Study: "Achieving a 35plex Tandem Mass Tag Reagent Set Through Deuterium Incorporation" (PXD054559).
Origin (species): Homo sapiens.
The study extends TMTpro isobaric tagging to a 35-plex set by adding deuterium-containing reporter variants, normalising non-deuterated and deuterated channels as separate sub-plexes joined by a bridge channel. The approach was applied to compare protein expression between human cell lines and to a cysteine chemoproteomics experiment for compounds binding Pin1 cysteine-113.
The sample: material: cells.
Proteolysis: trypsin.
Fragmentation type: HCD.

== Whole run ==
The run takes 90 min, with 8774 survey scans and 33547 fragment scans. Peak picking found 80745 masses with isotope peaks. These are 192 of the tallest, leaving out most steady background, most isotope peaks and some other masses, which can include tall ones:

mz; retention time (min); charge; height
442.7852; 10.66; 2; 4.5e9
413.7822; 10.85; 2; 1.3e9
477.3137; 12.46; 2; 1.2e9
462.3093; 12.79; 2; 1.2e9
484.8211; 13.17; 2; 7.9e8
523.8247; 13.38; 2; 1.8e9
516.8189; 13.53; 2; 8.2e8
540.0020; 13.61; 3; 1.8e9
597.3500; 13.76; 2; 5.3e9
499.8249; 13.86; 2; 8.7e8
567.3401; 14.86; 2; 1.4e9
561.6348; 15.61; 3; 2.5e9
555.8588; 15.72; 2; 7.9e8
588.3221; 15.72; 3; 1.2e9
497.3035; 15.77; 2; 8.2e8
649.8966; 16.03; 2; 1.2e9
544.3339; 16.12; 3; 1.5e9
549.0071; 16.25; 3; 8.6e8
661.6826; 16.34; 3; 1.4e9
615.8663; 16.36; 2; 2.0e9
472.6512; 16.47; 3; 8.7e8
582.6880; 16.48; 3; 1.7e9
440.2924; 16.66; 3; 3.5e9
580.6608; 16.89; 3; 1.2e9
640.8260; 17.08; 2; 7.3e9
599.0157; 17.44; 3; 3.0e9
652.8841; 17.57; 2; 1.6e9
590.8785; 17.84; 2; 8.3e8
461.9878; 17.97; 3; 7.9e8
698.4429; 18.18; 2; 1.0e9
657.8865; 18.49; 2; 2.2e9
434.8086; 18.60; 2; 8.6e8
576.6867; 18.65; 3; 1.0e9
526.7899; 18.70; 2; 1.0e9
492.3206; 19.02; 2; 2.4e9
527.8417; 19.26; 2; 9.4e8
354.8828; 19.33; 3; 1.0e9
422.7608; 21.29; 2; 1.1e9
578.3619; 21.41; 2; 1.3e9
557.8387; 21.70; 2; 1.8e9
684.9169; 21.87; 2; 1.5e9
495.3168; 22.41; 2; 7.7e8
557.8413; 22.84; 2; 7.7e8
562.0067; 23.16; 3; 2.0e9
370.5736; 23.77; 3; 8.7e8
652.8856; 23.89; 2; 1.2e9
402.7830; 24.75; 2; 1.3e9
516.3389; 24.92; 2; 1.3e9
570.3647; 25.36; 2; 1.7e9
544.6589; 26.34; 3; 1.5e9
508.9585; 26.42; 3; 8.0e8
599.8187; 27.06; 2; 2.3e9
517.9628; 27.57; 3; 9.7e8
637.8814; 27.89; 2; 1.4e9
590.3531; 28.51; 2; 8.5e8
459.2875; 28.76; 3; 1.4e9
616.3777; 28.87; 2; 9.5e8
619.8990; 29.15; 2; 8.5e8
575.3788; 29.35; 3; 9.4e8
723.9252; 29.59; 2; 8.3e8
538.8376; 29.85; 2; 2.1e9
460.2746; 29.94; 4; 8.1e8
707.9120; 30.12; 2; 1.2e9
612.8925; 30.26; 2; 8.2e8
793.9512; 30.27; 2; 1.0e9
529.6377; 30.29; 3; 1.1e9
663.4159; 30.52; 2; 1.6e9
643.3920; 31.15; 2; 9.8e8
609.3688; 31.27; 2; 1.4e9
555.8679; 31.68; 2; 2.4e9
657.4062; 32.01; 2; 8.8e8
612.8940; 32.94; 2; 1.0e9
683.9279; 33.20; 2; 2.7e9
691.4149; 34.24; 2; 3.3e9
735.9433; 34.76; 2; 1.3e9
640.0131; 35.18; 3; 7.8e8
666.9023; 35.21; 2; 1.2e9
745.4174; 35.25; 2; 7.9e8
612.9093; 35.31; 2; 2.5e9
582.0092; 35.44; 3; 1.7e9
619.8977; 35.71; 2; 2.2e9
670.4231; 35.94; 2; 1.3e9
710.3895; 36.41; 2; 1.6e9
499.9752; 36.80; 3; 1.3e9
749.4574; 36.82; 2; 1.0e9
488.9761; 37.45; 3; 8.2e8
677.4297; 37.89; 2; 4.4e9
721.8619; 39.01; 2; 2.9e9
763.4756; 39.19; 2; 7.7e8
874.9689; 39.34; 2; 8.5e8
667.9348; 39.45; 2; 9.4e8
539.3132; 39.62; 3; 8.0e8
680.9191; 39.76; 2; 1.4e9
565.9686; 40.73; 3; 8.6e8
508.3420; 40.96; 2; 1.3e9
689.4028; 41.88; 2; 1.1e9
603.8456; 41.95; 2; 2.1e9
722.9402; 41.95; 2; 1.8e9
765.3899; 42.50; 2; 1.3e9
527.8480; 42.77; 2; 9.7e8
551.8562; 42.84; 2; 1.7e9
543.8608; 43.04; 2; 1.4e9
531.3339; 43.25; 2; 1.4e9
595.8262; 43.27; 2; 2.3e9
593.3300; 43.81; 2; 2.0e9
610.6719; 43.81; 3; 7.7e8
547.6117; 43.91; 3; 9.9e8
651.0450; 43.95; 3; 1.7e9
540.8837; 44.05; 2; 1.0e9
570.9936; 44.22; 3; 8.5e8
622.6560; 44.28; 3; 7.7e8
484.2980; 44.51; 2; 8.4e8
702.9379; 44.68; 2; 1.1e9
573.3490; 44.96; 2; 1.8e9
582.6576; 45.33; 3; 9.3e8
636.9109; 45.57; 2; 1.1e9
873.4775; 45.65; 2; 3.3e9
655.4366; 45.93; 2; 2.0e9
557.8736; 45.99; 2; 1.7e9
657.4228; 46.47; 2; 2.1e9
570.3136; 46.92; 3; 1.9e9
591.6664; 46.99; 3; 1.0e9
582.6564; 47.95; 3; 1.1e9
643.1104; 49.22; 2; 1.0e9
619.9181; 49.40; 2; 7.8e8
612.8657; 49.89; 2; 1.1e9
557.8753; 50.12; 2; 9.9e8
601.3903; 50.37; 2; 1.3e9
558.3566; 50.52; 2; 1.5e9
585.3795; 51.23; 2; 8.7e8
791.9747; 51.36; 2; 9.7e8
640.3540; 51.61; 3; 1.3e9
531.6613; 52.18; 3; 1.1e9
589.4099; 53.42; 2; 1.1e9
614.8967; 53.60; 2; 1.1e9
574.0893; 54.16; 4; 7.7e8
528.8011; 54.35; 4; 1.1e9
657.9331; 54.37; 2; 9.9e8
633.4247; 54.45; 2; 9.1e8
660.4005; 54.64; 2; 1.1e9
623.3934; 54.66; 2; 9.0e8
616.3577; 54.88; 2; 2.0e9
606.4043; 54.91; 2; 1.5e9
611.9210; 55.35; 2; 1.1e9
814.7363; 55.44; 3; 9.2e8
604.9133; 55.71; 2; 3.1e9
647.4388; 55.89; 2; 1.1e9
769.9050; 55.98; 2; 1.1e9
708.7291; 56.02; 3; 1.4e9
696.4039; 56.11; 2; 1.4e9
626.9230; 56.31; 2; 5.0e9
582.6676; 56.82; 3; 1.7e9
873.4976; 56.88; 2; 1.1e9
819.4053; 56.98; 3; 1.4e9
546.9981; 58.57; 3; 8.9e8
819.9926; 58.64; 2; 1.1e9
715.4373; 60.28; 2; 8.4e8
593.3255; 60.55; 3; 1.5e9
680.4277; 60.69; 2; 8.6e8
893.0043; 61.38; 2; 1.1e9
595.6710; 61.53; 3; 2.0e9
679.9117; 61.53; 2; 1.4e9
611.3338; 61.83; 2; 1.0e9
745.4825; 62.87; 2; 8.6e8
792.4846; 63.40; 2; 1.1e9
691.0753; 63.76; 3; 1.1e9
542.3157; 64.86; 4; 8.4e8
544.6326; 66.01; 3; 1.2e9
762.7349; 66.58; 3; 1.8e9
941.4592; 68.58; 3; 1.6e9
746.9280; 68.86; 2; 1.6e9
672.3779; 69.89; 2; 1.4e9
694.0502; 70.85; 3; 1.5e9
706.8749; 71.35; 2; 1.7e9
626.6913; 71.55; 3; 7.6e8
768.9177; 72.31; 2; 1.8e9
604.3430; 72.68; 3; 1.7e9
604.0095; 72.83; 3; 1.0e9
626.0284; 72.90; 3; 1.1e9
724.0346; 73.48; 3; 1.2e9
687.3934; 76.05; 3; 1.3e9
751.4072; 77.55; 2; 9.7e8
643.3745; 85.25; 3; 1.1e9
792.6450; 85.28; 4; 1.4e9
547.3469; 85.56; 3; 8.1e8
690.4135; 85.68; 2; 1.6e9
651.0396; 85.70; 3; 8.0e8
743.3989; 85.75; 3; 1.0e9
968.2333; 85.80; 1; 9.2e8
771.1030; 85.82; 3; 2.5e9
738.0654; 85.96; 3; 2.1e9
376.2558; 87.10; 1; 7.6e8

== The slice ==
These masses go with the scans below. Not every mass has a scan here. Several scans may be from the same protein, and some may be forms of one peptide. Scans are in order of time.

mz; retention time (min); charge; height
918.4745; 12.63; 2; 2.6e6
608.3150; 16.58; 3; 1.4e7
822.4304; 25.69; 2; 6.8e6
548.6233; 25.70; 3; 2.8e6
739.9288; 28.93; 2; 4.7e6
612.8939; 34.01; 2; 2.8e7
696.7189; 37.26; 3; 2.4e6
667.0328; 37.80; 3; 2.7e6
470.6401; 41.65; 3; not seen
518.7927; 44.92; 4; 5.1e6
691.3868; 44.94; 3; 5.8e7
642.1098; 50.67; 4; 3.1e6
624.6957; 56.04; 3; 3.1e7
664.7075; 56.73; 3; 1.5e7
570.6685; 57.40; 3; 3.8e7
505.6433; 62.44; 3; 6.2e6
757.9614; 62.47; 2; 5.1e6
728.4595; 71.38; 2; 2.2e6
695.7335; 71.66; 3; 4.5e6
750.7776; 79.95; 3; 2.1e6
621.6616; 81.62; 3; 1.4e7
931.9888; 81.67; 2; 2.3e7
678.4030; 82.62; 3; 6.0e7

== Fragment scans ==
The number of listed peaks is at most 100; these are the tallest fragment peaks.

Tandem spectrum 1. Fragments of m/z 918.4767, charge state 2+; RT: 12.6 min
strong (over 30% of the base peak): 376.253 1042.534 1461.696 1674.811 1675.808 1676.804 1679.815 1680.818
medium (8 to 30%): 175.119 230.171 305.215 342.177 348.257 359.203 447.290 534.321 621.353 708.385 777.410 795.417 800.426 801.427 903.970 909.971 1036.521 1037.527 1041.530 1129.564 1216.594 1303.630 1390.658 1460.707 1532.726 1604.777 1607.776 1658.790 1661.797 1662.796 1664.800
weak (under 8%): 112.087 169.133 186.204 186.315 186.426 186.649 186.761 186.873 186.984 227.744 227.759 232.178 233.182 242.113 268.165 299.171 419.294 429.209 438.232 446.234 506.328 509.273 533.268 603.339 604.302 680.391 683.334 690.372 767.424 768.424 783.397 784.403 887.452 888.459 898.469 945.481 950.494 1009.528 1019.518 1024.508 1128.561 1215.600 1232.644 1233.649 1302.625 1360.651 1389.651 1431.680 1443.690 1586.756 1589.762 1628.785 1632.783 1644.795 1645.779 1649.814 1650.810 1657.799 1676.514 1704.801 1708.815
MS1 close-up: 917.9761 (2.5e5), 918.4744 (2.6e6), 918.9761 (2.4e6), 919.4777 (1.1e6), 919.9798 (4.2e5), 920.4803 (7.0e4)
Plausible peptides:
#1 [TMTpro]-AASSSSPGSPVASSPSR, probability 0.99
Protein: Golgi-specific brefeldin A-resistance guanine nucleotide exchange factor 1 (GBF1, Q92538)
Ions assigned: y1 at 175.119 | y3 at 359.203 | y4 at 446.234 | y5 at 533.268 | y6 at 604.302 | y8 at 800.426 | y9 at 887.452 | y11 at 1041.530 | y12 at 1128.561 | y13 at 1215.600 | y14 at 1302.625 | y15 at 1389.651 | y16 at 1460.707 | b1 at 376.253 | b2 at 447.290 | b3 at 534.321 | b4 at 621.353 | b5 at 708.385 | b6 at 795.417 | b9 at 1036.521 | b11 at 1232.644 | y3-NH3 at 342.177 | y4-NH3 at 429.209 | y8-NH3 at 783.397 | y11-NH3 at 1024.508 | b4-H2O at 603.339 | b5-H2O at 690.372 | b6-H2O at 777.410 | a1 at 348.257 | a2 at 419.294 | a3 at 506.328 | a5 at 680.391 | a6 at 767.424 | prec-NH3++ at 909.971 | SPG internal at 242.113 | PVA internal at 268.165 | PGSPV internal at 438.232 | PGSPVA internal at 509.273 | imm(R-NH3) at 112.087 | intact tag at 305.215 | b9 iso1 at 1037.527

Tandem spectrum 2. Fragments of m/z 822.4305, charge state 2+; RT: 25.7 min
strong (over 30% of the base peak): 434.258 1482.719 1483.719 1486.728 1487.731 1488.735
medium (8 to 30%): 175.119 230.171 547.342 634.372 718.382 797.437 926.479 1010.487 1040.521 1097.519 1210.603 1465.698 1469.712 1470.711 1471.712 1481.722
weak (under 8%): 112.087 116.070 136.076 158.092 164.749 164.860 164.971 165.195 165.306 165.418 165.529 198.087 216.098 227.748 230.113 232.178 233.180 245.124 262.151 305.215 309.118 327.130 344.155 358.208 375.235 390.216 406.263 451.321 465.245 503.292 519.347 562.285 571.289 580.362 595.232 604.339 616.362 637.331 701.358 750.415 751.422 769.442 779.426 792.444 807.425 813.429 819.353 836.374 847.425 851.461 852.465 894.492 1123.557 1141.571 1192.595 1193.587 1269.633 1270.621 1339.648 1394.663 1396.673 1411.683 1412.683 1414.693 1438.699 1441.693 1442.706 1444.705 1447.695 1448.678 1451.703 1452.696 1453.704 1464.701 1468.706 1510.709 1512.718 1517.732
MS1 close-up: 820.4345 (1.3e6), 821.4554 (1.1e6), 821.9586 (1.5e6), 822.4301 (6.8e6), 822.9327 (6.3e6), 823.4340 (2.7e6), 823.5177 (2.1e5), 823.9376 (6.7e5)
Plausible peptides:
#1 [TMTpro]-EISYENTQISR, probability 0.99
Protein: UDP-glucose:glycoprotein glucosyltransferase 1 (UGGT1, Q9NYU2)
Ions assigned: y1 at 175.119 | y2 at 262.151 | y3 at 375.235 | y4 at 503.292 | y5 at 604.339 | y6 at 718.382 | y7 at 847.425 | y8 at 1010.487 | y9 at 1097.519 | y10 at 1210.603 | b1 at 434.258 | b2 at 547.342 | b3 at 634.372 | b4 at 797.437 | b5 at 926.479 | b6 at 1040.521 | b7 at 1141.571 | b8 at 1269.633 | y1-NH3 at 158.092 | y2-NH3 at 245.124 | y3-NH3 at 358.208 | y6-NH3 at 701.358 | y10-H2O at 1192.595 | y10-NH3 at 1193.587 | b3-H2O at 616.362 | b4-H2O at 779.426 | b7-H2O at 1123.557 | a1 at 406.263 | a2 at 519.347 | a4 at 769.442 | prec-H2O++ at 813.429 | NTQ internal at 344.155 | imm(R-NH3) at 112.087 | imm(Y) at 136.076 | intact tag at 305.215

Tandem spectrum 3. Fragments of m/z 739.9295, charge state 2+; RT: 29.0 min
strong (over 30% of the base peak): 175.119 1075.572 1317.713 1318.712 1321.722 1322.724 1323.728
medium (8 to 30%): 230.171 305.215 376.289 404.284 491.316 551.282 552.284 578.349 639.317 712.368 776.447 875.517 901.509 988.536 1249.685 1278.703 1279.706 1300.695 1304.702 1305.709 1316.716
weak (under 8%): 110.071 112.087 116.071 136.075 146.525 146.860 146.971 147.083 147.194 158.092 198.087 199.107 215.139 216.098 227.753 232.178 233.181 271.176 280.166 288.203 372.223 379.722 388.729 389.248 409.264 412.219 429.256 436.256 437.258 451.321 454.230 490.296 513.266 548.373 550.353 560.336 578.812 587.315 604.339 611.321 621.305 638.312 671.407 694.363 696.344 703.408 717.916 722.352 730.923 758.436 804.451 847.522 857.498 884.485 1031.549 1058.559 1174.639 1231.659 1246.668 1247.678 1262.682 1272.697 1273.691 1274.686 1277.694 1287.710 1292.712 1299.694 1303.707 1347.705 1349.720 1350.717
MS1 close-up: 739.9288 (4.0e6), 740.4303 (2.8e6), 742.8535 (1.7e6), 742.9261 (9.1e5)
Plausible peptides:
#1 [TMTpro]-VSSPTVNTTLR, probability 0.99
Protein: Kinesin light chain 4 (KLC4, Q9NSK0)
Ions assigned: y1 at 175.119 | y2 at 288.203 | y3 at 389.248 | y4 at 490.296 | y5 at 604.339 | y6 at 703.408 | y7 at 804.451 | y8 at 901.509 | y9 at 988.536 | y10 at 1075.572 | b1 at 404.284 | b2 at 491.316 | b3 at 578.349 | b5 at 776.447 | b6 at 875.517 | y1-NH3 at 158.092 | y2-NH3 at 271.176 | y3-NH3 at 372.223 | y5-NH3 at 587.315 | y8-NH3 at 884.485 | y10-NH3 at 1058.559 | b3-H2O at 560.336 | b5-H2O at 758.436 | b6-H2O at 857.498 | b9-NH3 at 1174.639 | b10-NH3 at 1287.710 | a1 at 376.289 | a3 at 550.353 | a6 at 847.522 | prec-H2O++ at 730.923 | PTVN internal at 412.219 | PTVNT internal at 513.266 | imm(R-NH3) at 112.087 | intact tag at 305.215

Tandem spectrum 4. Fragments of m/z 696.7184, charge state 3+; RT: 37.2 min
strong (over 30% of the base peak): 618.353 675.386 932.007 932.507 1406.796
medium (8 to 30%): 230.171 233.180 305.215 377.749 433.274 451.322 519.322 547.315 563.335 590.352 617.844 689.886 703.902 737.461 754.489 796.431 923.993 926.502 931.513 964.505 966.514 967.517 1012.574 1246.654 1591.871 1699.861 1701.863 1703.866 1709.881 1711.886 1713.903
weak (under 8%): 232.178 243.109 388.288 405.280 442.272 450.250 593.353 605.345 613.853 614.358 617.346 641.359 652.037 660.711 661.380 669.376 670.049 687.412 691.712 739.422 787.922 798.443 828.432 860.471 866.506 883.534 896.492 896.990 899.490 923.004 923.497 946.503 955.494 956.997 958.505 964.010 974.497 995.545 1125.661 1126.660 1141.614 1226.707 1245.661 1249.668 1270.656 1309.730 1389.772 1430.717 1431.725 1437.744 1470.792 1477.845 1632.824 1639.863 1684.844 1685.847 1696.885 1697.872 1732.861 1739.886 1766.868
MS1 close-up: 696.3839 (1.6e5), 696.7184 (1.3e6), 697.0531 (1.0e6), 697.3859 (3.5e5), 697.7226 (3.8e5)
Plausible peptides:
#1 [TMTpro]-QNAPM[Oxidation]TLEEFRK[TMTpro], probability 0.99
Protein: Golgi-specific brefeldin A-resistance guanine nucleotide exchange factor 1 (GBF1, Q92538)
Ions assigned: y1 at 451.322 | y3 at 754.489 | y3++ at 377.749 | y4 at 883.534 | y4++ at 442.272 | y5 at 1012.574 | y6 at 1125.661 | y6++ at 563.335 | y7 at 1226.707 | y7++ at 613.853 | y9 at 1470.792 | y11++ at 828.432 | b1 at 433.274 | b2 at 547.315 | b3 at 618.353 | y3-NH3 at 737.461 | y4-NH3 at 866.506 | y5-NH3 at 995.545 | y7-NH3++ at 605.345 | y9-CH4SO at 1406.796 | y11-CH4SO at 1591.871 | b5-CH4SO at 798.443 | b6-CH4SO at 899.490 | b8-CH4SO at 1141.614 | b9-CH4SO at 1270.656 | a1 at 405.280 | a2 at 519.322 | a3 at 590.352 | prec-CH4SO+++ at 675.386 | intact tag at 305.215 | y7++ iso1 at 614.358 | y6 iso1 at 1126.660

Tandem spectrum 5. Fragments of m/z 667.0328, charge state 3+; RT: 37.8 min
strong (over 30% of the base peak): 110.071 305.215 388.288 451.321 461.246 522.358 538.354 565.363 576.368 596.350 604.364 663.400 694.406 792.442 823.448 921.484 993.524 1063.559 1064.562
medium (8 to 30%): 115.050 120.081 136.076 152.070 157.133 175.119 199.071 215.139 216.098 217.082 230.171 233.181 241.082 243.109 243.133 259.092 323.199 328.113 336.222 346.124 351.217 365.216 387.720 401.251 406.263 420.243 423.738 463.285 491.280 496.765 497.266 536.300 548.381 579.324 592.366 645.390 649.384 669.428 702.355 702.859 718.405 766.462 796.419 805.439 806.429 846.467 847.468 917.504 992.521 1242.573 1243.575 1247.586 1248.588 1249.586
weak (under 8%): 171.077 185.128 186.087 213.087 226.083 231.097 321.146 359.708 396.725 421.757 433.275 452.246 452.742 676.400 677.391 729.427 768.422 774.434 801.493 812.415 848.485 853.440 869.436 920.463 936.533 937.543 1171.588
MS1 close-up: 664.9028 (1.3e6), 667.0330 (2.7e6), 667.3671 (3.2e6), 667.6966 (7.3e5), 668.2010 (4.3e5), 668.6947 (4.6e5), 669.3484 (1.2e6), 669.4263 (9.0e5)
Plausible peptides:
#1 [TMTpro]-TGISEEAAIEENK[TMTpro], probability 0.99
Protein: Telomere-associated protein RIF1 (RIF1, Q5UIP0)
Ions assigned: y1 at 451.321 | y2 at 565.363 | y3 at 694.406 | y4 at 823.448 | y5 at 936.533 | b1 at 406.263 | b2 at 463.285 | b3 at 576.368 | b4 at 663.400 | b5 at 792.442 | b6 at 921.484 | b7 at 992.521 | b8 at 1063.559 | y3-H2O at 676.400 | y4-H2O at 805.439 | y4-NH3 at 806.429 | b4-H2O at 645.390 | b5-H2O at 774.434 | SEE-H2O internal at 328.113 | SEE internal at 346.124 | intact tag at 305.215 | y5 iso1 at 937.543 | b7 iso1 at 993.524

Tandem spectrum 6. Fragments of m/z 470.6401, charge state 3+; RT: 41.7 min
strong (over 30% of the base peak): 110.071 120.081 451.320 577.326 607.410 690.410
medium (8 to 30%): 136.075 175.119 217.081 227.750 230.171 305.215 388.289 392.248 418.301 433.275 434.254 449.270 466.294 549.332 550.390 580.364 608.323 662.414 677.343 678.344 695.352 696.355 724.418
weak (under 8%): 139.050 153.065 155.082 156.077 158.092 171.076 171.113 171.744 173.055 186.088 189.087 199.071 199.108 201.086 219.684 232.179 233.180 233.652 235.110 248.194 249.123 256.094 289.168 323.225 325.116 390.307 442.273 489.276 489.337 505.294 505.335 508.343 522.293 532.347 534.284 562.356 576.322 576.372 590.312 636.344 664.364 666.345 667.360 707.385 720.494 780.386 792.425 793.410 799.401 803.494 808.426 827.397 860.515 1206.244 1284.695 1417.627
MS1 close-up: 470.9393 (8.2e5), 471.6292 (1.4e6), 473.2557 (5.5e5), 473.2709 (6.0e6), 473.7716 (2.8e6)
Plausible peptides:
#1 [TMTpro]-SGQLLGVK[TMTpro], probability 0.90
Protein: Transcriptional regulator Kaiso (ZBTB33, Q86T24)
Ions assigned: y1 at 451.320 | y2 at 550.390 | y3 at 607.410 | y4 at 720.494 | b1 at 392.248 | b2 at 449.270 | b3 at 577.326 | b4 at 690.410 | b5 at 803.494 | b6 at 860.515 | a3 at 549.332 | a4 at 662.414 | intact tag at 305.215

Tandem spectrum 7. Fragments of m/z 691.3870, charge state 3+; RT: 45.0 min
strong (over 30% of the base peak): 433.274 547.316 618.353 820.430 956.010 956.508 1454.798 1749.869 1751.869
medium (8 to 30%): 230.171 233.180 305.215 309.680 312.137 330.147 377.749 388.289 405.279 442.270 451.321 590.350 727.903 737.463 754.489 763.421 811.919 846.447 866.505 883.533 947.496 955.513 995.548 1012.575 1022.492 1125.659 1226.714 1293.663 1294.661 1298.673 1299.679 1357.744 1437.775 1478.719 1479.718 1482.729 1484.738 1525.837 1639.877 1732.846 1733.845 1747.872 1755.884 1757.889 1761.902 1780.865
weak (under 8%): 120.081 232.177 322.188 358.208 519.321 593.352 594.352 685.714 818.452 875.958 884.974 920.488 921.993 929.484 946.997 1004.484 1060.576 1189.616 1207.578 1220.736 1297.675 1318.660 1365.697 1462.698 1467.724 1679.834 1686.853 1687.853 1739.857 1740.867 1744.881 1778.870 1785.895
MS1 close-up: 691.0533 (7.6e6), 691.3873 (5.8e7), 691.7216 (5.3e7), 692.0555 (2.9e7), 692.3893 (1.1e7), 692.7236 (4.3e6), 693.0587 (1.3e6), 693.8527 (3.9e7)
Against scan 4, this peptide measures about 15.99 Da lighter. Recurring here: scan 4's y1, y3, y3++, y4, y4++, y5, y6 and y7. Shifted by that mass: scan 4's y9 to 1454.798.
Plausible peptides:
#1 [TMTpro]-QNAPMTLEEFRK[TMTpro], probability 0.99
Protein: Golgi-specific brefeldin A-resistance guanine nucleotide exchange factor 1 (GBF1, Q92538)
Ions assigned: y1 at 451.321 | y3 at 754.489 | y3++ at 377.749 | y4 at 883.533 | y4++ at 442.270 | y5 at 1012.575 | y6 at 1125.659 | y7 at 1226.714 | y8 at 1357.744 | y9 at 1454.798 | y9++ at 727.903 | y10 at 1525.837 | y10++ at 763.421 | y11 at 1639.877 | b1 at 433.274 | b2 at 547.316 | b3 at 618.353 | b5 at 846.447 | b6 at 947.496 | b7 at 1060.576 | b8 at 1189.616 | b9 at 1318.660 | y3-NH3 at 737.463 | y4-NH3 at 866.505 | y5-NH3 at 995.548 | y9-NH3 at 1437.775 | b6-H2O at 929.484 | a1 at 405.279 | a2 at 519.321 | a5 at 818.452 | prec-NH3+++ at 685.714 | PMT-H2O internal at 312.137 | PMT internal at 330.147 | imm(F) at 120.081 | intact tag at 305.215

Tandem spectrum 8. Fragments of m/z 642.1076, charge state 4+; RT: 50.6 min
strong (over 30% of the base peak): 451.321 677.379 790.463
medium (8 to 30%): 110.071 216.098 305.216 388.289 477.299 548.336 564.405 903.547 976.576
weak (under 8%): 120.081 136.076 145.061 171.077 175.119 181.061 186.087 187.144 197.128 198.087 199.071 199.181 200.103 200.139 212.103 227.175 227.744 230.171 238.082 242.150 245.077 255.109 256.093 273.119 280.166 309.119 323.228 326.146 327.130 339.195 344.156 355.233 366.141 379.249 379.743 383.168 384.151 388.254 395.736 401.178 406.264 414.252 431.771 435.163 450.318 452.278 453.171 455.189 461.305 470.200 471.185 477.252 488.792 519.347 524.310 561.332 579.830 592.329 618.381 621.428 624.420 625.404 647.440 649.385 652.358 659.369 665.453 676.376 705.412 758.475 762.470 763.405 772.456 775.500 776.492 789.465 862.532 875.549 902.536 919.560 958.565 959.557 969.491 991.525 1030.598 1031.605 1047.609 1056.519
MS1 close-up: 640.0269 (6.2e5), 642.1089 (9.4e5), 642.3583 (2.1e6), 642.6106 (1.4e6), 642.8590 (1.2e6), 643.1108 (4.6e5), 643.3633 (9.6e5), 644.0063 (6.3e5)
Plausible peptides:
#1 [TMTpro]-TAAELLQSQGSQAGGSQT[Dehydrated]LK[TMTpro], probability 0.70
#2 [TMTpro]-TAAELLQSQGSQAGGS[Dehydrated]QTLK[TMTpro], probability 0.15
Localization is not certain.
Protein: Septin-6 (SEPTIN6, Q14141)
Ions assigned (best match): y1 at 451.321 | y2 at 564.405 | y3 at 647.440 | y4 at 775.500 | y4++ at 388.254 | y5 at 862.532 | y5++ at 431.771 | y6 at 919.560 | y7 at 976.576 | y7++ at 488.792 | y8 at 1047.609 | y8++ at 524.310 | b1 at 406.264 | b2 at 477.299 | b3 at 548.336 | b4 at 677.379 | b5 at 790.463 | b6 at 903.547 | b7 at 1031.605 | y4-NH3 at 758.475 | y4-H2O++ at 379.249 | y4-NH3++ at 379.743 | y6-NH3 at 902.536 | y7-H2O at 958.565 | y7-NH3 at 959.557 | y9-NH3++ at 579.830 | b4-H2O at 659.369 | b5-H2O at 772.456 | a4 at 649.385 | a5 at 762.470 | a6 at 875.549 | GS internal at 145.061 | QG internal at 186.087 | T[Dehydrated]L internal at 197.128 | QS-H2O internal at 198.087 | LL-CO internal at 199.181 | QA internal at 200.103 | QT[Dehydrated] internal at 212.103 | QS internal at 216.098 | LL internal at 227.175 | LQ internal at 242.150 | SQG-H2O internal at 255.109 | SQG internal at 273.119 | QSQ-H2O internal at 326.146 | QSQ internal at 344.156 | LLQ internal at 355.233 | QSQG internal at 401.178 | intact tag at 305.216

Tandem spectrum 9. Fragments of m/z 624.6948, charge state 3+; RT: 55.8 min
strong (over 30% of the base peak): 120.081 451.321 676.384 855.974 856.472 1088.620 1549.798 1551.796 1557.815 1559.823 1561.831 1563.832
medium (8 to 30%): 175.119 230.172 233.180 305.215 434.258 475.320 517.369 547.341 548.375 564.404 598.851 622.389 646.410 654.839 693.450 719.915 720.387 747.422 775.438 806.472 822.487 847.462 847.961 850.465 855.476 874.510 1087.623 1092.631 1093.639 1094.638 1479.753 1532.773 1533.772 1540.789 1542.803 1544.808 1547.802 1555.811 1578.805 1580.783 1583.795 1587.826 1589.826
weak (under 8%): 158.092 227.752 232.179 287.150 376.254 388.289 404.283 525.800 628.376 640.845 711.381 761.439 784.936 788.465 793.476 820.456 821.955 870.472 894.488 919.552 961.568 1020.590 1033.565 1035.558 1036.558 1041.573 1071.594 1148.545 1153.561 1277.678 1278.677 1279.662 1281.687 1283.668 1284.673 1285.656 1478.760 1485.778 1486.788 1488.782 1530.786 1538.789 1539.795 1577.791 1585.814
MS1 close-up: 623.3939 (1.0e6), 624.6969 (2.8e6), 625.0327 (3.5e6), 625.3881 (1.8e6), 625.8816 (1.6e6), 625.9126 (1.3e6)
Plausible peptides:
#1 [TMTpro]-ELEAFREELK[TMTpro], probability 0.99
Protein: Alpha-2-macroglobulin receptor-associated protein (LRPAP1, P30533)
Ions assigned: y1 at 451.321 | y2 at 564.404 | y3 at 693.450 | y4 at 822.487 | y7++ at 598.851 | y9++ at 719.915 | b1 at 434.258 | b2 at 547.341 | b3 at 676.384 | b4 at 747.422 | b5 at 894.488 | b6++ at 525.800 | b8++ at 654.839 | b9++ at 711.381 | y5-NH3 at 961.568 | b6-NH3 at 1033.565 | imm(F) at 120.081 | intact tag at 305.215

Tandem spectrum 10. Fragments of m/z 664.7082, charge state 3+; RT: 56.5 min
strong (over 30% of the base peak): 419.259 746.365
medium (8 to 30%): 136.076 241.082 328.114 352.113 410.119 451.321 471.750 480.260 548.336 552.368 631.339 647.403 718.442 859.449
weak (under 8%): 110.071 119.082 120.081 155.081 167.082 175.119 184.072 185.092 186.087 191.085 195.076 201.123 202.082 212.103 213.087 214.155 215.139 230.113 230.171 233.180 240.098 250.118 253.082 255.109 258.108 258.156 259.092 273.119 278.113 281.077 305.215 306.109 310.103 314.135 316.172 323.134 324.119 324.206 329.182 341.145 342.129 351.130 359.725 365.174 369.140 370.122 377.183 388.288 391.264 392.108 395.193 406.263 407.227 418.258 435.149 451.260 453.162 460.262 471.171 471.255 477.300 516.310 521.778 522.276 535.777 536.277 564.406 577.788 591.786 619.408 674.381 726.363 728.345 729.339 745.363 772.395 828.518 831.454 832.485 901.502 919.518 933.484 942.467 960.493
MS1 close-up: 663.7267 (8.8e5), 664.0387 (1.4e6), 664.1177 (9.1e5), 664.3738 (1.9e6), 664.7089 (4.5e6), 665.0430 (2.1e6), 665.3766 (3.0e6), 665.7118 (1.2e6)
Plausible peptides:
#1 [TMTpro]-TAAVANSMNYLTK[TMTpro], probability 0.99
Protein: UDP-glucose:glycoprotein glucosyltransferase 1 (UGGT1, Q9NYU2)
Ions assigned: y1 at 451.321 | y2 at 552.368 | y4 at 828.518 | b1 at 406.263 | b2 at 477.300 | b3 at 548.336 | b4 at 647.403 | b5 at 718.442 | b6 at 832.485 | b7 at 919.518 | b7-H2O at 901.502 | a4 at 619.408 | ANS-H2O internal at 255.109 | ANS internal at 273.119 | imm(Y) at 136.076 | intact tag at 305.215

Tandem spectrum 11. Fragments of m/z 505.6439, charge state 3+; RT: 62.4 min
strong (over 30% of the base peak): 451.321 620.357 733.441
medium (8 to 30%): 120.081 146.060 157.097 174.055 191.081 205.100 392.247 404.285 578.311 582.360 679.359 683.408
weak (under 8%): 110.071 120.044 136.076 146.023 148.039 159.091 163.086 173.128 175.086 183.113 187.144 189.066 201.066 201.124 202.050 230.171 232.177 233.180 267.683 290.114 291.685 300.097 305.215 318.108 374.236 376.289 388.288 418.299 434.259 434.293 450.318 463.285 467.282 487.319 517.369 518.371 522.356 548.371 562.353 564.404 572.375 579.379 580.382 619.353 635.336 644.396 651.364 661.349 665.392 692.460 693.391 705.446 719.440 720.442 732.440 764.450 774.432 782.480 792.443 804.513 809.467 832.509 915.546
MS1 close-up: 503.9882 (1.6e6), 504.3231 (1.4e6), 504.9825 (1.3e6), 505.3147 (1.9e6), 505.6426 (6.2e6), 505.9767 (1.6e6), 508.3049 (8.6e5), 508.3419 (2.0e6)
Plausible peptides:
#1 [TMTpro]-SLDLVTMK[TMTpro], probability 0.99
Protein: Septin-6 (SEPTIN6, Q14141) (or a close relative)
Ions assigned: y1 at 451.321 | y2 at 582.360 | y2++ at 291.685 | y3 at 683.408 | y4 at 782.480 | b1 at 392.247 | b3 at 620.357 | b4 at 733.441 | b5 at 832.509 | y1-NH3 at 434.293 | y3-H2O at 665.392 | b2-H2O at 487.319 | b6-H2O at 915.546 | a4 at 705.446 | a5 at 804.513 | VT-CO internal at 173.128 | VT-H2O internal at 183.113 | VT internal at 201.124 | intact tag at 305.215

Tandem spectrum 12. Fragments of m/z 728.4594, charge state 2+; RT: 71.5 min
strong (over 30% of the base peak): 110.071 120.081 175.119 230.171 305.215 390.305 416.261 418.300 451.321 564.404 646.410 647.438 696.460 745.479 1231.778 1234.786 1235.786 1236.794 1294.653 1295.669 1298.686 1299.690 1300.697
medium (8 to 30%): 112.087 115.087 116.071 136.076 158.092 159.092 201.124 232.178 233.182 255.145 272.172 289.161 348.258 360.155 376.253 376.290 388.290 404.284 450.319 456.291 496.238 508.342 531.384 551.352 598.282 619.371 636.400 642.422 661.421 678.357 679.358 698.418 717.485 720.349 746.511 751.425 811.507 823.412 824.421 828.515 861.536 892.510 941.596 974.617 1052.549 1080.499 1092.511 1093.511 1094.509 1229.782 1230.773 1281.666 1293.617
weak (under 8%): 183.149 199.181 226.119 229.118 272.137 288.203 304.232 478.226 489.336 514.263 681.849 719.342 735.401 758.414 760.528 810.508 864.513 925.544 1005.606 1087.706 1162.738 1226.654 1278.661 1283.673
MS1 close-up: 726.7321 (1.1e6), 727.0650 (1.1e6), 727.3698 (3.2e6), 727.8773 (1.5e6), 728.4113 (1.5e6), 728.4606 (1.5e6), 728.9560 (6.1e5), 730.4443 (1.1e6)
Plausible peptides:
#1 [TMTpro]-ILDVM[Oxidation]LK[TMTpro], probability 0.98
Protein: Coiled-coil domain-containing protein 134 (CCDC134, Q9H6E4)
Ions assigned: y1 at 451.321 | y2 at 564.404 | y4 at 810.508 | y5 at 925.544 | b1 at 418.300 | b2 at 531.384 | b3 at 646.410 | b4 at 745.479 | b5 at 892.510 | b6 at 1005.606 | y3-CH4SO at 647.438 | y4-CH4SO at 746.511 | y5-CH4SO at 861.536 | y6-CH4SO at 974.617 | b5-CH4SO at 828.515 | b6-CH4SO at 941.596 | a1 at 390.305 | a4 at 717.485 | prec-CH4SO++ at 696.460 | intact tag at 305.215

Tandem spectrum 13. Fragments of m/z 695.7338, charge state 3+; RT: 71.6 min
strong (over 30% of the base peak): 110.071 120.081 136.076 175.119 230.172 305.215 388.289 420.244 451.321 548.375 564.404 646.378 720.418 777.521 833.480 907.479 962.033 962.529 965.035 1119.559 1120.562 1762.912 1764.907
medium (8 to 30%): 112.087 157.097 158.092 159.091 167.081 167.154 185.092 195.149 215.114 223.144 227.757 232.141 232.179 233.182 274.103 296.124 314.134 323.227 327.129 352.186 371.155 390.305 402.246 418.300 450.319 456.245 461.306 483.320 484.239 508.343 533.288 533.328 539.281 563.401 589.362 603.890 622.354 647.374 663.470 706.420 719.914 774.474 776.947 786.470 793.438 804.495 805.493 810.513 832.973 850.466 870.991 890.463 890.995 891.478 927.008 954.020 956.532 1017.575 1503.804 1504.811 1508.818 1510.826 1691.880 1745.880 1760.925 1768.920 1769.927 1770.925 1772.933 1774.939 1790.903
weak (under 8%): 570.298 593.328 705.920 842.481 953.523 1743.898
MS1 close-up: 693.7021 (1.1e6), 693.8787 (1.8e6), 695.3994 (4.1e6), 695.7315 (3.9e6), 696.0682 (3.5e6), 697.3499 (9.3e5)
Plausible peptides: no confident match

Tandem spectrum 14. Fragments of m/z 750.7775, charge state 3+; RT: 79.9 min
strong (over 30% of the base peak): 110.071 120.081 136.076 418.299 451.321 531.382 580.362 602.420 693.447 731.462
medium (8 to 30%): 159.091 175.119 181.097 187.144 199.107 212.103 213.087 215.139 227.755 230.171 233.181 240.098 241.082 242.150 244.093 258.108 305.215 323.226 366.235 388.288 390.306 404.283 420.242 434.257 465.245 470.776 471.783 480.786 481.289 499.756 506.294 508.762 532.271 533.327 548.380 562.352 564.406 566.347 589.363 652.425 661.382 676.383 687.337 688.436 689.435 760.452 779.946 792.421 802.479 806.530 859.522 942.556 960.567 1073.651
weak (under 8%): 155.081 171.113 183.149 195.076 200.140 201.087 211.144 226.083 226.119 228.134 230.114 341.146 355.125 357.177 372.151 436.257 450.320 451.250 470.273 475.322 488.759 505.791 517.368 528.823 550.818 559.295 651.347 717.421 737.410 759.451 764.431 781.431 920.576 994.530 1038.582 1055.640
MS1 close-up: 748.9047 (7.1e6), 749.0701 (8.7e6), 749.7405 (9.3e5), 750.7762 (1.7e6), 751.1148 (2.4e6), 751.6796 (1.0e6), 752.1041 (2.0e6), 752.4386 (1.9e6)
Plausible peptides:
#1 [TMTpro]-LIAEQTLQENLIEK[TMTpro], probability 0.99
Protein: Telomere-associated protein RIF1 (RIF1, Q5UIP0)
Ions assigned: y1 at 451.321 | y2 at 580.362 | y3 at 693.447 | y4 at 806.530 | y5 at 920.576 | b1 at 418.299 | b2 at 531.382 | b3 at 602.420 | b4 at 731.462 | b5 at 859.522 | b6 at 960.567 | b7 at 1073.651 | y2-H2O at 562.352 | b6-H2O at 942.556 | b7-H2O at 1055.640 | a1 at 390.306 | ENL internal at 357.177 | QEN internal at 372.151 | intact tag at 305.215

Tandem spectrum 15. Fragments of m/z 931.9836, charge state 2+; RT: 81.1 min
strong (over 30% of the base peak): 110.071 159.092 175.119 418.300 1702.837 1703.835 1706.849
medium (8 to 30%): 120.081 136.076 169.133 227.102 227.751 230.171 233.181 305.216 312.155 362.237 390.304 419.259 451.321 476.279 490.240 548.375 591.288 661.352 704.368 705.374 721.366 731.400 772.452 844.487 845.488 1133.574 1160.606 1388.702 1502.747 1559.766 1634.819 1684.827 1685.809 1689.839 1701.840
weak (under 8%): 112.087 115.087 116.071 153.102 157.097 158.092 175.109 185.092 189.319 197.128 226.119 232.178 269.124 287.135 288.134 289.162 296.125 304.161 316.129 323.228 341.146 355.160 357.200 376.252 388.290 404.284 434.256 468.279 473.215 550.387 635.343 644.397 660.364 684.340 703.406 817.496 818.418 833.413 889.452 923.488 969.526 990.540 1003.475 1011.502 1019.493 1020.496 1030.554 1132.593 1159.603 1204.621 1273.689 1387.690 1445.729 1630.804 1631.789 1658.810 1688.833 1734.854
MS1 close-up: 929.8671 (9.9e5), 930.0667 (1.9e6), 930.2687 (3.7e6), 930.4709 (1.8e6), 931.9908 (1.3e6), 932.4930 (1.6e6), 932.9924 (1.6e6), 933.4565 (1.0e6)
Plausible peptides:
#1 [TMTpro]-GGGPSALWEITWER, probability 0.90
Protein: Golgi-specific brefeldin A-resistance guanine nucleotide exchange factor 1 (GBF1, Q92538)
Ions assigned: y1 at 175.119 | y2 at 304.161 | y3 at 490.240 | y4 at 591.288 | y5 at 704.368 | y6 at 833.413 | y7 at 1019.493 | y11 at 1387.690 | b1 at 362.237 | b2 at 419.259 | b3 at 476.279 | b5 at 660.364 | b6 at 731.400 | b7 at 844.487 | b8 at 1030.554 | b9 at 1159.603 | y1-NH3 at 158.092 | y2-NH3 at 287.135 | y3-NH3 at 473.215 | a6 at 703.406 | imm(R-NH3) at 112.087 | imm(W) at 159.092 | intact tag at 305.216 | b7 iso1 at 845.488 | y7 iso1 at 1020.496

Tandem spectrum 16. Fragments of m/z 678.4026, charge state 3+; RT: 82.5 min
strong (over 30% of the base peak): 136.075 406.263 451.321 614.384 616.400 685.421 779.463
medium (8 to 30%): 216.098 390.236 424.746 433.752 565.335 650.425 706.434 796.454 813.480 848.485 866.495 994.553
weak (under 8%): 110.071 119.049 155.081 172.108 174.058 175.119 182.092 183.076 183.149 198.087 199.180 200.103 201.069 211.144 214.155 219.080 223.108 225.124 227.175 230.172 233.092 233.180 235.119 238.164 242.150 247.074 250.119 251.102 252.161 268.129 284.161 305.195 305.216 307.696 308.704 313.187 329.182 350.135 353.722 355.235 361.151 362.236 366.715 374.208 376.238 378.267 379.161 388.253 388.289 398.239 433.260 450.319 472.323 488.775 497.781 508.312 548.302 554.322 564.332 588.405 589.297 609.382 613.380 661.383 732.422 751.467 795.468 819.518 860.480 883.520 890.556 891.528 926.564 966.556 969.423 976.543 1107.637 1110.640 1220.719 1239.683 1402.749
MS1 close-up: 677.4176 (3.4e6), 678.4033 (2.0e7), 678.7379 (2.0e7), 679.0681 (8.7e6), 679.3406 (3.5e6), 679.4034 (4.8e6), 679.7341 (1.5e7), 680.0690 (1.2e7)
Plausible peptides:
#1 [TMTpro]-TPLYSQLLQAYK[TMTpro], probability 0.99
Protein: Mediator of RNA polymerase II transcription subunit 27 (MED27, Q6P2C8)
Ions assigned: y1 at 451.321 | y2 at 614.384 | y2++ at 307.696 | y3 at 685.421 | y4 at 813.480 | y5 at 926.564 | b1 at 406.263 | b3 at 616.400 | b4 at 779.463 | b5 at 866.495 | b6 at 994.553 | b7 at 1107.637 | b8 at 1220.719 | y4-H2O at 795.468 | y4-NH3 at 796.454 | b5-H2O at 848.485 | b6-H2O at 976.543 | a1 at 378.267 | a3 at 588.405 | a4 at 751.467 | a6 at 966.556 | QA-CO internal at 172.108 | PL-CO internal at 183.149 | SQ-H2O internal at 198.087 | LL-CO internal at 199.180 | QA internal at 200.103 | PL internal at 211.144 | QL-CO internal at 214.155 | SQ internal at 216.098 | YS-CO internal at 223.108 | LL internal at 227.175 | YS-H2O internal at 233.092 | QL internal at 242.150 | YS internal at 251.102 | LQA internal at 313.187 | SQL internal at 329.182 | QLL internal at 355.235 | YSQ-H2O internal at 361.151 | PLY internal at 374.208 | YSQ internal at 379.161 | PLYSQ internal at 589.297 | imm(Y) at 136.075 | intact tag at 305.216

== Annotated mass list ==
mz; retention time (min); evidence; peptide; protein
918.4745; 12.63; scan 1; [TMTpro]-AASSSSPGSPVASSPSR; GBF1
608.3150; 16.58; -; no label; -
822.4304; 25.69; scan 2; [TMTpro]-EISYENTQISR; UGGT1
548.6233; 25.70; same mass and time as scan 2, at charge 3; [TMTpro]-EISYENTQISR; UGGT1
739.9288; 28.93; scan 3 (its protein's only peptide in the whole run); [TMTpro]-VSSPTVNTTLR; KLC4 (rests on one peptide)
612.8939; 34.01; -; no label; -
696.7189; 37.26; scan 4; [TMTpro]-QNAPM[Oxidation]TLEEFRK[TMTpro]; GBF1
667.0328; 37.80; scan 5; [TMTpro]-TGISEEAAIEENK[TMTpro]; RIF1
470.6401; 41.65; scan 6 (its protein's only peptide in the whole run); [TMTpro]-SGQLLGVK[TMTpro]; ZBTB33 (rests on one peptide)
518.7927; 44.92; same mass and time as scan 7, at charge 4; [TMTpro]-QNAPMTLEEFRK[TMTpro]; GBF1
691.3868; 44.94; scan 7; [TMTpro]-QNAPMTLEEFRK[TMTpro]; GBF1
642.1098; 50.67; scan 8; [TMTpro]-TAAELLQSQGSQAGGSQT[Dehydrated]LK[TMTpro] (site uncertain); SEPTIN6
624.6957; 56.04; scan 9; [TMTpro]-ELEAFREELK[TMTpro]; LRPAP1
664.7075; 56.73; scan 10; [TMTpro]-TAAVANSMNYLTK[TMTpro]; UGGT1
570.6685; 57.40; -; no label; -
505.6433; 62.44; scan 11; [TMTpro]-SLDLVTMK[TMTpro]; SEPTIN6 (or a close relative)
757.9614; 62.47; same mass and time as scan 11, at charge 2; [TMTpro]-SLDLVTMK[TMTpro]; SEPTIN6 (or a close relative)
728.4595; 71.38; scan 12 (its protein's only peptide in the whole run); [TMTpro]-ILDVM[Oxidation]LK[TMTpro]; CCDC134 (rests on one peptide)
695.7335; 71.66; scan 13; no label; -
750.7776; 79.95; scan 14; [TMTpro]-LIAEQTLQENLIEK[TMTpro]; RIF1
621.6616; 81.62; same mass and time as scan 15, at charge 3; [TMTpro]-GGGPSALWEITWER; GBF1
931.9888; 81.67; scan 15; [TMTpro]-GGGPSALWEITWER; GBF1
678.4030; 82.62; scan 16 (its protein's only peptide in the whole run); [TMTpro]-TPLYSQLLQAYK[TMTpro]; MED27 (rests on one peptide)

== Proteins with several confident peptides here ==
- Scans 1, 4, 7 and 15: 3 peptides of Golgi-specific brefeldin A-resistance guanine nucleotide exchange factor 1 (GBF1, Q92538). These scans cover residues 846-857, 1692-1705 and 1777-1793 of its 1860 residues.
- Scans 2 and 10: 2 peptides of UDP-glucose:glycoprotein glucosyltransferase 1 (UGGT1, Q9NYU2). These scans cover residues 732-744 and 802-812 of its 1555 residues.
- Scans 5 and 14: 2 peptides of Telomere-associated protein RIF1 (RIF1, Q5UIP0). These scans cover residues 1468-1481 and 1935-1947 of its 2472 residues.
- Scans 8 and 11: 2 peptides of Septin-6 (SEPTIN6, Q14141). These scans cover residues 164-171 and 401-420 of its 434 residues. 1 of the peptides could also come from a close relative.